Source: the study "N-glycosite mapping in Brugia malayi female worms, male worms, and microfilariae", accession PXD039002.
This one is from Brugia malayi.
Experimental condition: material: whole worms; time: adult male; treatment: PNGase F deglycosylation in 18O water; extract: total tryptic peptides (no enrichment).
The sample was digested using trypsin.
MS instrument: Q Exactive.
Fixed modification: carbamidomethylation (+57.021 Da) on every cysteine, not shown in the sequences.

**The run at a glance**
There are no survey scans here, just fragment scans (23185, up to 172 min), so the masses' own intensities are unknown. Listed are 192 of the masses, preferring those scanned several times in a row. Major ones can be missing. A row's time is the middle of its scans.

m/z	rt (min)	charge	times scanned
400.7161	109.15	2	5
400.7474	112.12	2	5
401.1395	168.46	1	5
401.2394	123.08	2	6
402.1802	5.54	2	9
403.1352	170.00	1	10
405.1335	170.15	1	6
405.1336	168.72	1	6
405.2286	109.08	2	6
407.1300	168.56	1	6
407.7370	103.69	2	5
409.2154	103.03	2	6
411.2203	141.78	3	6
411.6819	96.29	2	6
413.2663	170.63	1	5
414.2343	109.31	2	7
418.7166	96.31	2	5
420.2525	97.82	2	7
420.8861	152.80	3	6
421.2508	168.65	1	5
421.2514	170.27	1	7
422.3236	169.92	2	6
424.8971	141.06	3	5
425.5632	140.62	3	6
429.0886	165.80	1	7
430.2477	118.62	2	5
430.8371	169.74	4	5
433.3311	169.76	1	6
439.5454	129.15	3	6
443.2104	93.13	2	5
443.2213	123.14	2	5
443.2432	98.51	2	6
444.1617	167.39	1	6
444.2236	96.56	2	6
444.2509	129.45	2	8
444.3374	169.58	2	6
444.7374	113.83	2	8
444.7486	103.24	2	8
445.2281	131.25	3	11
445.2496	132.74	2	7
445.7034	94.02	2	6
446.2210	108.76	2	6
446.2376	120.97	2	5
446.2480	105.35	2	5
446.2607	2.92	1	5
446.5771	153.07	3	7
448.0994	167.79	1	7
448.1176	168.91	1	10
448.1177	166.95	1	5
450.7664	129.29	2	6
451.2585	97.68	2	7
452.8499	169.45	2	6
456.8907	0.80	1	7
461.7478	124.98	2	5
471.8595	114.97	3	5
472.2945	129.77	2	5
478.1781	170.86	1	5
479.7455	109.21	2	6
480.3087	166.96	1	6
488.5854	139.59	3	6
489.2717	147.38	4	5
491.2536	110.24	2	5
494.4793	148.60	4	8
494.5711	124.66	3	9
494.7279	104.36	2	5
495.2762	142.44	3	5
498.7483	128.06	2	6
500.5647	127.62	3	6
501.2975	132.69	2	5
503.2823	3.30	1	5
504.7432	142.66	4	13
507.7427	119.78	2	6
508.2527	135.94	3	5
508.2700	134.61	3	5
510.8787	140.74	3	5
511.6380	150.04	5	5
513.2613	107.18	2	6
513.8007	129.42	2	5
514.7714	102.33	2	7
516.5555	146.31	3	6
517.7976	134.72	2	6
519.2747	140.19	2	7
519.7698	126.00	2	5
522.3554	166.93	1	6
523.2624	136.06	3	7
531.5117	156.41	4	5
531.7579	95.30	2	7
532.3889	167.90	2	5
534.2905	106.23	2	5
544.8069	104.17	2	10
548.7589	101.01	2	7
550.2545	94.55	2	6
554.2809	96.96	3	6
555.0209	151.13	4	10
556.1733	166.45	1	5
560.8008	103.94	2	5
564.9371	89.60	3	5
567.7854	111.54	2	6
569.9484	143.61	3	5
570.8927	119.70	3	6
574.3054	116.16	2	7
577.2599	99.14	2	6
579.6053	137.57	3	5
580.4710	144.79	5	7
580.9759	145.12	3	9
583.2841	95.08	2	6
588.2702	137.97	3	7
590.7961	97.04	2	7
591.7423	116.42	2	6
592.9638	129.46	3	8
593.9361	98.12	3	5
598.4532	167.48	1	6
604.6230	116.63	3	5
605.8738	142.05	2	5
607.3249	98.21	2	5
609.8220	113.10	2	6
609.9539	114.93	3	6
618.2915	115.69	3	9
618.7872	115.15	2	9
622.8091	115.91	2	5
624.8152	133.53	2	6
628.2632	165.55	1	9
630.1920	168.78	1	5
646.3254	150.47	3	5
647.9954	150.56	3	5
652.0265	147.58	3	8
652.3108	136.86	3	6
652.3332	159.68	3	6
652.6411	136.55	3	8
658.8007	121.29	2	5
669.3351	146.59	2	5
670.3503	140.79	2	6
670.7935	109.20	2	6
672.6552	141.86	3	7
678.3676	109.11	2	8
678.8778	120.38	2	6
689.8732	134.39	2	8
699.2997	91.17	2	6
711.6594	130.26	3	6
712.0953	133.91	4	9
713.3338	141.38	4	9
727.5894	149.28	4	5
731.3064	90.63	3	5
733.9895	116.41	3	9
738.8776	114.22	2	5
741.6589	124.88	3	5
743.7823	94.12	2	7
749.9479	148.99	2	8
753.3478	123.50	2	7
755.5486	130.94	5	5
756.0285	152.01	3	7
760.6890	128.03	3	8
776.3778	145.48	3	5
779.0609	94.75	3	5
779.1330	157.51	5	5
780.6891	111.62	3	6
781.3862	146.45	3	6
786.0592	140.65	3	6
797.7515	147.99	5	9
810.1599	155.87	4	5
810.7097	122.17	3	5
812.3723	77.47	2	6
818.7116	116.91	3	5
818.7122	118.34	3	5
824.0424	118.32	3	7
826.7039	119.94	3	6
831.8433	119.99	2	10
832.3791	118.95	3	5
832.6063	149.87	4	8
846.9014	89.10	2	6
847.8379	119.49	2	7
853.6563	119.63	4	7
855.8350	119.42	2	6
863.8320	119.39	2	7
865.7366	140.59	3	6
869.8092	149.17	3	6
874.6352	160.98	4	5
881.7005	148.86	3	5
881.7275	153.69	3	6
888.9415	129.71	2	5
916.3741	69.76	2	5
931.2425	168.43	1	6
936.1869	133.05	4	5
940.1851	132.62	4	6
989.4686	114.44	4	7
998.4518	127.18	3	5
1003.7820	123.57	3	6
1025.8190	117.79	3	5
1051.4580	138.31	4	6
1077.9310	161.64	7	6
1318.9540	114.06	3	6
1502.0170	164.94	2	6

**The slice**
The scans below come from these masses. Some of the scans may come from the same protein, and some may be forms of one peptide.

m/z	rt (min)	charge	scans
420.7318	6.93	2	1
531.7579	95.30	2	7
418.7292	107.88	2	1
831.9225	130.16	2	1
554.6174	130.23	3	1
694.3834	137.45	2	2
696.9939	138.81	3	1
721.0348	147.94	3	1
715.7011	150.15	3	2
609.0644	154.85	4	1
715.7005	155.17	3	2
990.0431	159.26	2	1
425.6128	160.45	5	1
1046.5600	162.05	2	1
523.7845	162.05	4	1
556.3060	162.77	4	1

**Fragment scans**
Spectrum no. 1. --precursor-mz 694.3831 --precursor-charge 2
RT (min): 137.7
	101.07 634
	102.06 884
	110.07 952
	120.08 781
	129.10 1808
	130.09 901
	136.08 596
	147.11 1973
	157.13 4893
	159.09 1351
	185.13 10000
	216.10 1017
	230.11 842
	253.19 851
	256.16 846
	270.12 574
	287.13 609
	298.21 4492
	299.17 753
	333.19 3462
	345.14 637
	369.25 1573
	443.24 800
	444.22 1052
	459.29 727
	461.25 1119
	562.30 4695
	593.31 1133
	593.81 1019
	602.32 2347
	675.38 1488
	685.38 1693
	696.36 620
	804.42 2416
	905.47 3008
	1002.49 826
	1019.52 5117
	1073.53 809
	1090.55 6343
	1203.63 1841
Peptide: LALANTEITQWK, probability 99%
Assigned peaks: y1 = 147.11 | y2 = 333.19 | y3 = 461.25 | y4 = 562.30 | y5 = 675.38 | y6 = 804.42 | y7 = 905.47 | y8 = 1019.52 | y9 = 1090.55 | y10 = 1203.63 | y10++ = 602.32 | b2 = 185.13 | b3 = 298.21 | b4 = 369.25 | y1-H2O = 129.10 | y1-NH3 = 130.09 | y3-H2O = 443.24 | y3-NH3 = 444.22 | y8-NH3 = 1002.49 | y9-NH3 = 1073.53 | y10-H2O++ = 593.31 | y10-NH3++ = 593.81 | b7-NH3 = 696.36 | a2 = 157.13 | prec-H2O++ = 685.38 | int(NT) = 216.10 | int(TQ) = 230.11 | int(ALA) = 256.16 | int(ANT) = 287.13 | int(LAN) = 299.17 | int(NTE) = 345.14 | imm. Q = 101.07 | imm. E = 102.06 | imm. W = 159.09

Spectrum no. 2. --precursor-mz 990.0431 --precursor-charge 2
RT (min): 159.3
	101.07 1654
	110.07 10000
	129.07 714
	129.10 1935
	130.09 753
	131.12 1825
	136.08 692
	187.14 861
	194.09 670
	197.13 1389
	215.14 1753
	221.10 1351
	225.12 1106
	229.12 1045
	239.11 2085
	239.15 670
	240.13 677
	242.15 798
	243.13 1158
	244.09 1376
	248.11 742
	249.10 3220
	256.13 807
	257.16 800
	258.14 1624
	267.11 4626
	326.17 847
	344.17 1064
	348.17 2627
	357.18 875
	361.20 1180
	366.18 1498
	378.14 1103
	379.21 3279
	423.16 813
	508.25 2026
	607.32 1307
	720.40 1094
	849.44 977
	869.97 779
Peptide: LQHEVIELTATIDQLQK, probability 90%
Assigned peaks: b2 = 242.15 | b3 = 379.21 | b4 = 508.25 | b5 = 607.32 | b6 = 720.40 | b7 = 849.44 | y1-H2O = 129.10 | y1-NH3 = 130.09 | y2-H2O = 257.16 | y2-NH3 = 258.14 | b2-NH3 = 225.12 | b3-H2O = 361.20 | int(HEV-H2O) = 348.17 | int(IDQ) = 357.18 | int(HEV) = 366.18 | imm. Q = 101.07 | imm. H = 110.07

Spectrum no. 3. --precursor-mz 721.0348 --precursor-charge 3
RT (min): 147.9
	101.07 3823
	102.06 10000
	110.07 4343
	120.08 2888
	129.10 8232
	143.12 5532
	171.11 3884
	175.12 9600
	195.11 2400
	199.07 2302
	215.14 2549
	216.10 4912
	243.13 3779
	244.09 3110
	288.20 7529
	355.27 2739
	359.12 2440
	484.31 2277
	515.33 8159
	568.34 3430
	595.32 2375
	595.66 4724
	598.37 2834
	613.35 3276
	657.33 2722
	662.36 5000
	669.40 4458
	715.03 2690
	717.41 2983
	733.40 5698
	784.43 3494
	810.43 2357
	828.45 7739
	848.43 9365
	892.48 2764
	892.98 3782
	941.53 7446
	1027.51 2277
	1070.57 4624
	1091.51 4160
Peptide: KLLEESQLENEDAM(+15.99)NILR, probability 99%
Assigned peaks: y1 = 175.12 | y2 = 288.20 | y4 = 515.33 | y5 = 662.36 | y6 = 733.40 | y7 = 848.43 | y9 = 1091.51 | b3 = 355.27 | b4 = 484.31 | b5 = 613.35 | b7 = 828.45 | b8 = 941.53 | b9 = 1070.57 | b11++ = 657.33 | y5-CH4SO = 598.37 | y6-CH4SO = 669.40 | y7-CH4SO = 784.43 | y9-CH4SO = 1027.51 | b7-H2O = 810.43 | prec-H2O+++ = 715.03 | int(LE-CO) = 215.14 | int(SQ) = 216.10 | int(LE) = 243.13 | int(EN) = 244.09 | int(NED) = 359.12 | imm. Q = 101.07 | imm. E = 102.06

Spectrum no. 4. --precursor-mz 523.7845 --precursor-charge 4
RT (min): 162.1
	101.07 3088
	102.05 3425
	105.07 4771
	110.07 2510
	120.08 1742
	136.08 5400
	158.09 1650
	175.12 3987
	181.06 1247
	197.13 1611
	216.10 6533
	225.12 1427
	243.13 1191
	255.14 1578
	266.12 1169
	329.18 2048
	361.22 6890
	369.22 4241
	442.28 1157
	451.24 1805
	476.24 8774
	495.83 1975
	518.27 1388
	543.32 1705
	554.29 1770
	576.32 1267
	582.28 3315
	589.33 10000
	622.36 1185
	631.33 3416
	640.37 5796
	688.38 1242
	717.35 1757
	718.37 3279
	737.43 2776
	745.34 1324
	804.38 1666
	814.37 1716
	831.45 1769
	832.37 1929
Peptide: SQLQAQLHQVQLELDSVR, probability 90%
Assigned peaks: y1 = 175.12 | y3 = 361.22 | y4 = 476.24 | y5 = 589.33 | y6 = 718.37 | y7 = 831.45 | b2 = 216.10 | b3 = 329.18 | b11++ = 631.33 | y1-NH3 = 158.09 | int(LE-H2O) = 225.12 | int(LE) = 243.13 | int(HQ) = 266.12 | imm. Q = 101.07 | imm. E = 102.05 | imm. H = 110.07

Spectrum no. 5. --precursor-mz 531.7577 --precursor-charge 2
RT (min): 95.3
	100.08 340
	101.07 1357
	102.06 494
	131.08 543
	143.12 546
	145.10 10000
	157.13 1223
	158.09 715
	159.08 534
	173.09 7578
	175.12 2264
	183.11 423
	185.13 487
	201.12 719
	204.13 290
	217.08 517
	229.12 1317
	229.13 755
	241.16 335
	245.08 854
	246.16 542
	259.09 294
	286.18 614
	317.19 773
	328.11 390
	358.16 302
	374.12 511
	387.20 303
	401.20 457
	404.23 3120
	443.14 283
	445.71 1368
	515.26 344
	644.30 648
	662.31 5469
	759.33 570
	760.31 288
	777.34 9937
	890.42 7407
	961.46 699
Peptide: TALDEESAAR, probability 99%
Assigned peaks: y1 = 175.12 | y2 = 246.16 | y3 = 317.19 | y4 = 404.23 | y6 = 662.31 | y7 = 777.34 | y8 = 890.42 | y8++ = 445.71 | y9 = 961.46 | b2 = 173.09 | b3 = 286.18 | b4 = 401.20 | y1-NH3 = 158.09 | y2-NH3 = 229.13 | y4-NH3 = 387.20 | y5-H2O = 515.26 | y6-H2O = 644.30 | y7-H2O = 759.33 | y7-NH3 = 760.31 | a2 = 145.10 | int(SA-CO) = 131.08 | int(AL-CO) = 157.13 | int(SA) = 159.08 | int(AL) = 185.13 | int(LD-CO) = 201.12 | int(ES) = 217.08 | int(LD) = 229.12 | int(DE) = 245.08 | int(EE) = 259.09 | int(LDE) = 358.16 | int(DEE) = 374.12 | imm. E = 102.06

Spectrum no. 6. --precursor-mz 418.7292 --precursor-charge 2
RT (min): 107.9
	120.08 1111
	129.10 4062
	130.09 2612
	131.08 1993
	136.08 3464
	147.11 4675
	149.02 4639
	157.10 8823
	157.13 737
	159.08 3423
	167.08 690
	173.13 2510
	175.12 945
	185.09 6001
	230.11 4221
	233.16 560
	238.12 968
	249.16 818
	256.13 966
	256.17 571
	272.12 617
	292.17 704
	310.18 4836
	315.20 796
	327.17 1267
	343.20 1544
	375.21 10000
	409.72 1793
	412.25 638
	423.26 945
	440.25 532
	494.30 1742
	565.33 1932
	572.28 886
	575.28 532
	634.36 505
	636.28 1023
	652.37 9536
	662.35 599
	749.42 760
Peptide: SPSAALYK, probability 99%
Assigned peaks: y1 = 147.11 | y2 = 310.18 | y3 = 423.26 | y4 = 494.30 | y5 = 565.33 | y6 = 652.37 | y7 = 749.42 | y7++ = 375.21 | b2 = 185.09 | b3 = 272.12 | y1-H2O = 129.10 | y1-NH3 = 130.09 | y2-H2O = 292.17 | y6-H2O = 634.36 | b2-H2O = 167.08 | a2 = 157.10 | prec-H2O++ = 409.72 | int(SA-CO) = 131.08 | int(SA) = 159.08 | int(SAA) = 230.11 | int(PSA-H2O) = 238.12 | int(PSA) = 256.13 | int(AAL) = 256.17 | int(PSAA) = 327.17 | int(SAAL) = 343.20 | int(PSAAL) = 440.25 | imm. Y = 136.08

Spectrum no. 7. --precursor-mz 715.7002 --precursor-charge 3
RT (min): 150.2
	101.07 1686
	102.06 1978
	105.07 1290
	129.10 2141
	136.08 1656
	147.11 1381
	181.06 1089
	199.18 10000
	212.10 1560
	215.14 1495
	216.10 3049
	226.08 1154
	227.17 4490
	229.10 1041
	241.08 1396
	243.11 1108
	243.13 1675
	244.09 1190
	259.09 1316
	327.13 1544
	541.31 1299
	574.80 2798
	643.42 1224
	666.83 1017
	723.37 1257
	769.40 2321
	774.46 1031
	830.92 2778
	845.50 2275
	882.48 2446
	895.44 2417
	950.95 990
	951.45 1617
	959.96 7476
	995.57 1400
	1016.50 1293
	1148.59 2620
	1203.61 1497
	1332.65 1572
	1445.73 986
Peptide: LLEESQLENEDAMNILRK, probability 99%
Assigned peaks: y1 = 147.11 | y5 = 643.42 | y6 = 774.46 | y7 = 845.50 | y10 = 1203.61 | y11 = 1332.65 | y11++ = 666.83 | y12 = 1445.73 | y12++ = 723.37 | y14++ = 830.92 | y15++ = 895.44 | y16++ = 959.96 | y17++ = 1016.50 | b2 = 227.17 | y1-H2O = 129.10 | y16-H2O++ = 950.95 | y16-NH3++ = 951.45 | a2 = 199.18 | int(LE-CO) = 215.14 | int(SQ) = 216.10 | int(EN-H2O) = 226.08 | int(EE-H2O) = 241.08 | int(LE) = 243.13 | int(EN) = 244.09 | int(EE) = 259.09 | imm. Q = 101.07 | imm. E = 102.06

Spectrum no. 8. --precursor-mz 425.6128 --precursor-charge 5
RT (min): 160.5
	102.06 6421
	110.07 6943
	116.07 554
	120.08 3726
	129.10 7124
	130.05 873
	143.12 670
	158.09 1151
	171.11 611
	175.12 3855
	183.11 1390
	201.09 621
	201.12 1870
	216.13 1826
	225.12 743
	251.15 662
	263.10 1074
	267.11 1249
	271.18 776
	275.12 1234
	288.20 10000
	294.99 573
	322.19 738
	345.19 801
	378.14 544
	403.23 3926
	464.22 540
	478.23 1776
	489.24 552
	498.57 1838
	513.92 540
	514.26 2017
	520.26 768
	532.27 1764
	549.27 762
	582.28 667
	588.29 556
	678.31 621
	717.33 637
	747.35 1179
Peptide: SKFDAEVALHHEEVEDLR, probability 99%
Assigned peaks: y1 = 175.12 | y2 = 288.20 | y3 = 403.23 | y4 = 532.27 | y9++ = 582.28 | b2 = 216.13 | b4 = 478.23 | b5 = 549.27 | b6 = 678.31 | b13++ = 747.35 | b13+++ = 498.57 | y1-NH3 = 158.09 | y2-NH3 = 271.18 | y4-H2O = 514.26 | b3-H2O = 345.19 | int(VA-CO) = 143.12 | int(VA) = 171.11 | int(AE) = 201.09 | int(LH) = 251.15 | int(FD) = 263.10 | int(HE) = 267.11 | int(HH) = 275.12 | int(ALH) = 322.19 | imm. E = 102.06 | imm. H = 110.07 | imm. F = 120.08

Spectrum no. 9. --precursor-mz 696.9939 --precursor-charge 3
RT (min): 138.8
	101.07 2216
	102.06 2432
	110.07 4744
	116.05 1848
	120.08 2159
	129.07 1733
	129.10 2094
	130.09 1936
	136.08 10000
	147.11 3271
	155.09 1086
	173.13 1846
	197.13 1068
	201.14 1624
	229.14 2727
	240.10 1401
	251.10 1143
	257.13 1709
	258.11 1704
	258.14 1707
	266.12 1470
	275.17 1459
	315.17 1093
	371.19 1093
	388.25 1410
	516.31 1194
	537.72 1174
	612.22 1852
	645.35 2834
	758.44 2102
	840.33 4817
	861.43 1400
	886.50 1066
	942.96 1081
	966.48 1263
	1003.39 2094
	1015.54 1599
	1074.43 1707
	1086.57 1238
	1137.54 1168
Peptide: HQDACLDYAEQIEQLQK, probability 99%
Assigned peaks: y1 = 147.11 | y2 = 275.17 | y3 = 388.25 | y4 = 516.31 | y5 = 645.35 | y6 = 758.44 | y7 = 886.50 | y8 = 1015.54 | y9 = 1086.57 | b2 = 266.12 | b5 = 612.22 | b7 = 840.33 | b8 = 1003.39 | b9 = 1074.43 | b9++ = 537.72 | y1-H2O = 129.10 | y1-NH3 = 130.09 | y2-NH3 = 258.14 | int(EQ-H2O) = 240.10 | int(EQ) = 258.11 | int(EQI) = 371.19 | imm. Q = 101.07 | imm. E = 102.06 | imm. H = 110.07 | imm. Y = 136.08

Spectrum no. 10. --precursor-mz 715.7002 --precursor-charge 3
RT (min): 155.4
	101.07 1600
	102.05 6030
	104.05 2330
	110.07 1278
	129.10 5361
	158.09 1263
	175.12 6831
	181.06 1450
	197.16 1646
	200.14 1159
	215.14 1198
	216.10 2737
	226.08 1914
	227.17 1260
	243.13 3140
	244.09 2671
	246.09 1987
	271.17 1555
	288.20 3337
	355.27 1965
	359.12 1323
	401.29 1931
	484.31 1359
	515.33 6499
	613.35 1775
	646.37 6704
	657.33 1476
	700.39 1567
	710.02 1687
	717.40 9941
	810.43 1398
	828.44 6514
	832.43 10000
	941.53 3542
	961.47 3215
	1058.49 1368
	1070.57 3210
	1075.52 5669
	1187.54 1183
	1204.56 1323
Compared with scan 3, the neutral mass is about 16.00 Da lighter. Recurring here: scan 3's b5, b7, b8, b9, b11++, y1, y2 and y4. Shifted by that mass: that scan's y5 to 646.37, y6 to 717.40, y7 to 832.43, y9 to 1075.52.
Peptide: KLLEESQLENEDAMNILR, probability 99%
Assigned peaks: y1 = 175.12 | y2 = 288.20 | y3 = 401.29 | y4 = 515.33 | y5 = 646.37 | y6 = 717.40 | y7 = 832.43 | y8 = 961.47 | y9 = 1075.52 | y10 = 1204.56 | b3 = 355.27 | b4 = 484.31 | b5 = 613.35 | b6 = 700.39 | b7 = 828.44 | b8 = 941.53 | b9 = 1070.57 | b11++ = 657.33 | y1-NH3 = 158.09 | y2-NH3 = 271.17 | y9-NH3 = 1058.49 | y10-NH3 = 1187.54 | b7-H2O = 810.43 | prec-NH3+++ = 710.02 | int(LE-CO) = 215.14 | int(SQ) = 216.10 | int(EN-H2O) = 226.08 | int(LL) = 227.17 | int(LE) = 243.13 | int(EN) = 244.09 | int(MN) = 246.09 | int(NED) = 359.12 | imm. Q = 101.07 | imm. E = 102.05 | imm. M = 104.05

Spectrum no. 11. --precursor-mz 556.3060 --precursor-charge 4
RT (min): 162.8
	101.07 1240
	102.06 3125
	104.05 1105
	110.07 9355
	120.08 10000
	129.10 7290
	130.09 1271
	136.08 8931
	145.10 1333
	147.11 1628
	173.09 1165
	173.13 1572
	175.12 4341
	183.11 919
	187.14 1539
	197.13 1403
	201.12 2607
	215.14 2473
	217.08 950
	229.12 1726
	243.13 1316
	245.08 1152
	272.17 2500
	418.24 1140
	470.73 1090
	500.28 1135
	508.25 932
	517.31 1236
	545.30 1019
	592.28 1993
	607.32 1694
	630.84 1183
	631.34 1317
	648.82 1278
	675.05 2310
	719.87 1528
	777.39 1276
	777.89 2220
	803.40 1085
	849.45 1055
Compared with scan 2, this peptide measures about 243.12 Da heavier. Shared peaks include scan 2's b4, b5 and b7.
Peptide: LQHEVIELTATIDQLQKDK, probability 90%
Assigned peaks: y1 = 147.11 | y11++ = 630.84 | b4 = 508.25 | b5 = 607.32 | b7 = 849.45 | y1-H2O = 129.10 | y1-NH3 = 130.09 | y4-H2O = 500.28 | imm. Q = 101.07 | imm. E = 102.06 | imm. H = 110.07

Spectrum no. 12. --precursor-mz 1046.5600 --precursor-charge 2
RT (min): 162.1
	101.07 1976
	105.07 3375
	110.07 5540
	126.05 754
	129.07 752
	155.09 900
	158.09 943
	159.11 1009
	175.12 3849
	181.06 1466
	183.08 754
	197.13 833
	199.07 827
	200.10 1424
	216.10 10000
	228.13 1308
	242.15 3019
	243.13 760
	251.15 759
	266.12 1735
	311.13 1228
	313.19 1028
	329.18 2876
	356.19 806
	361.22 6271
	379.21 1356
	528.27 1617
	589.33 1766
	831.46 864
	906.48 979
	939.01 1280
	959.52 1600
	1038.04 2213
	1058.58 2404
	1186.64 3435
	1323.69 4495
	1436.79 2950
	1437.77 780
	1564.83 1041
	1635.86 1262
Same neutral mass as scan 4, in a different charge state and at about the same time. The peaks in common include scan 4's b2, b3, y1, y3, y5 and y7.
Peptide: SQLQAQLHQVQLELDSVR, probability 99%
Assigned peaks: y1 = 175.12 | y3 = 361.22 | y5 = 589.33 | y7 = 831.46 | y8 = 959.52 | y9 = 1058.58 | y10 = 1186.64 | y11 = 1323.69 | y12 = 1436.79 | y13 = 1564.83 | y14 = 1635.86 | y16++ = 939.01 | b2 = 216.10 | b3 = 329.18 | b5 = 528.27 | b8 = 906.48 | y1-NH3 = 158.09 | b2-NH3 = 199.07 | prec-NH3++ = 1038.04 | int(QA) = 200.10 | int(QV) = 228.13 | int(QL) = 242.15 | int(LE) = 243.13 | int(LH) = 251.15 | int(HQ) = 266.12 | int(LQA) = 313.19 | int(QVQ) = 356.19 | int(QLH) = 379.21 | imm. Q = 101.07 | imm. H = 110.07

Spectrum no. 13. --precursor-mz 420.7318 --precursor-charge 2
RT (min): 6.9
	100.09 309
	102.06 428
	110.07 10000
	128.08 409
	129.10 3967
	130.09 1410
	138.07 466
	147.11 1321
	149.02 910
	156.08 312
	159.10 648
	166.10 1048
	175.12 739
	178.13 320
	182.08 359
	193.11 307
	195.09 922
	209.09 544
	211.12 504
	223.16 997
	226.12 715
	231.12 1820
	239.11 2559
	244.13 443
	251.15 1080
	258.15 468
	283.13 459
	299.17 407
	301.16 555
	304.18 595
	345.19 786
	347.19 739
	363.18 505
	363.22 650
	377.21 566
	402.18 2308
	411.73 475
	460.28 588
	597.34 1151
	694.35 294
Peptide: DKHLAEK, probability 99%
Assigned peaks: y1 = 147.11 | y3 = 347.19 | y4 = 460.28 | y5 = 597.34 | y5++ = 299.17 | y6++ = 363.22 | b2 = 244.13 | b6 = 694.35 | y1-H2O = 129.10 | y1-NH3 = 130.09 | y2-H2O = 258.15 | b2-H2O = 226.12 | b3-H2O = 363.18 | prec-H2O++ = 411.73 | int(HL-CO) = 223.16 | int(HL) = 251.15 | imm. E = 102.06 | imm. H = 110.07

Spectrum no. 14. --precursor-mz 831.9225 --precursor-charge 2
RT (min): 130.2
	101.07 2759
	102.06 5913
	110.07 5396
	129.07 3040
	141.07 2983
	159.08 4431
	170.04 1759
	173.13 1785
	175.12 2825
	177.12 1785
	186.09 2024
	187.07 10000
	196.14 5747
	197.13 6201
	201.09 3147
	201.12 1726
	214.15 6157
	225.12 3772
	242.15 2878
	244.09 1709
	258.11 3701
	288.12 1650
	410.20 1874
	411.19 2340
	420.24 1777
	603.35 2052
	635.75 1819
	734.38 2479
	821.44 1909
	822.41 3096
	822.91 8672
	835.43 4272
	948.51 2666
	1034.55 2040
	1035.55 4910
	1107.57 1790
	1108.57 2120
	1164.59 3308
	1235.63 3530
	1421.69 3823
Peptide: QLGEAESLTMANLQR with an M+2 precursor, probability 30%; other, probability 70%
Assigned peaks: y1 = 175.12 | b2 = 242.15 | b2-NH3 = 225.12 | b4-H2O = 410.20 | b4-NH3 = 411.19 | a1 = 101.07 | a2 = 214.15 | prec-NH3++ = 822.41 | imm. E = 102.06 | prec-NH3++ isotope = 822.91

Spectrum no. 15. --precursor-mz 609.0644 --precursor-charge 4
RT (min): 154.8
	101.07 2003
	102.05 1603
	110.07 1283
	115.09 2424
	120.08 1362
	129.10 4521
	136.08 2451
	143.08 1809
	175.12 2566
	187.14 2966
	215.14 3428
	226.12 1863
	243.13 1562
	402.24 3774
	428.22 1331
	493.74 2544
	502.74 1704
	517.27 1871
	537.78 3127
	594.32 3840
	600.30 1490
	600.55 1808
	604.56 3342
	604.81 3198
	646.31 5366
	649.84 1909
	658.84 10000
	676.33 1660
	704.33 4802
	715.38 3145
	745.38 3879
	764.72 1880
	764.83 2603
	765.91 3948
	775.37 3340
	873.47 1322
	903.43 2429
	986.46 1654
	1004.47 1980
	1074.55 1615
Peptide: AAERFEAQTIELSNKVEDLNR, probability 99%
Assigned peaks: y1 = 175.12 | y3 = 402.24 | y4 = 517.27 | y5 = 646.31 | y6 = 745.38 | y7 = 873.47 | y9 = 1074.55 | y9++ = 537.78 | y10++ = 594.32 | y11++ = 658.84 | y12++ = 715.38 | y13++ = 765.91 | b2 = 143.08 | b4 = 428.22 | b6 = 704.33 | b7 = 775.37 | b8 = 903.43 | b9 = 1004.47 | b9++ = 502.74 | y11-H2O++ = 649.84 | b9-H2O = 986.46 | b9-H2O++ = 493.74 | a2 = 115.09 | a6 = 676.33 | prec-H2O++++ = 604.56 | prec-NH3++++ = 604.81 | int(TI-CO) = 187.14 | int(TI) = 215.14 | int(IE) = 243.13 | imm. Q = 101.07 | imm. E = 102.05 | imm. F = 120.08

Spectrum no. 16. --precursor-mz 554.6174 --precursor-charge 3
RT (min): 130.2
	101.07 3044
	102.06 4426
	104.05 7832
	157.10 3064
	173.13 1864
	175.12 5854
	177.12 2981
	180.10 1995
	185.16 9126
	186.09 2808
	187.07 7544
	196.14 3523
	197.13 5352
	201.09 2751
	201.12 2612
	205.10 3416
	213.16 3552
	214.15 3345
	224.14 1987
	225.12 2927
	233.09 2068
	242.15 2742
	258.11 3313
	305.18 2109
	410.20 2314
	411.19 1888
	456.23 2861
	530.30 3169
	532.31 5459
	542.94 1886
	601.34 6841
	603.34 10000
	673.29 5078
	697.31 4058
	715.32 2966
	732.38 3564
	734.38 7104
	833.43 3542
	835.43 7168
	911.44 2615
Peptide: QLGEAESLTMANLQR with an M+1 precursor, probability 99%
Assigned peaks: y1 = 175.12 | y4 = 530.30 | y5 = 601.34 | y6 = 732.38 | y7 = 833.43 | b2 = 242.15 | b7 = 715.32 | b2-H2O = 224.14 | b2-NH3 = 225.12 | b4-H2O = 410.20 | b4-NH3 = 411.19 | b7-H2O = 697.31 | b9-H2O = 911.44 | a1 = 101.07 | a2 = 214.15 | int(GEA) = 258.11 | imm. E = 102.06 | imm. M = 104.05

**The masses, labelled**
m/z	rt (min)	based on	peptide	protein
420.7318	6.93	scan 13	DKHLAEK	Paramyosin (Q01202)
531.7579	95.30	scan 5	TALDEESAAR	Paramyosin (Q01202)
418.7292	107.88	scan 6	SPSAALYK	Paramyosin (Q01202)
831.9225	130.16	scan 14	QLGEAESLTMANLQR with an M+2 precursor (only a guess)	a variant or close relative of Paramyosin (Q01202), if the peptide is right
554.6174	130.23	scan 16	QLGEAESLTMANLQR with an M+1 precursor	a variant or close relative of Paramyosin (Q01202)
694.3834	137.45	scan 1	LALANTEITQWK	Paramyosin (Q01202)
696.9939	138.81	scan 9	HQDACLDYAEQIEQLQK	Paramyosin (Q01202)
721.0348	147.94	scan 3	KLLEESQLENEDAM(+15.99)NILR	Paramyosin (Q01202)
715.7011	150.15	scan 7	LLEESQLENEDAMNILRK	Paramyosin (Q01202)
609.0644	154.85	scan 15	AAERFEAQTIELSNKVEDLNR	a variant or close relative of Paramyosin (Q01202)
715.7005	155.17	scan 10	KLLEESQLENEDAMNILR	Paramyosin (Q01202)
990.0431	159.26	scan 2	LQHEVIELTATIDQLQK	a variant or close relative of Paramyosin (Q01202)
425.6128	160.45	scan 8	SKFDAEVALHHEEVEDLR	Paramyosin (Q01202)
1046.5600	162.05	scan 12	SQLQAQLHQVQLELDSVR	Paramyosin (Q01202)
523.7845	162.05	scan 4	SQLQAQLHQVQLELDSVR	Paramyosin (Q01202)
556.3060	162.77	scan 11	LQHEVIELTATIDQLQKDK	a variant or close relative of Paramyosin (Q01202)

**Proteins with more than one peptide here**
- Scans 1, 2, 3, 4, 5, 6, 7, 8, 9, 10, 11, 12, 13, 15 and 16: 13 peptides of Paramyosin (Q01202) or of its close relatives. Scan 14 may belong here too.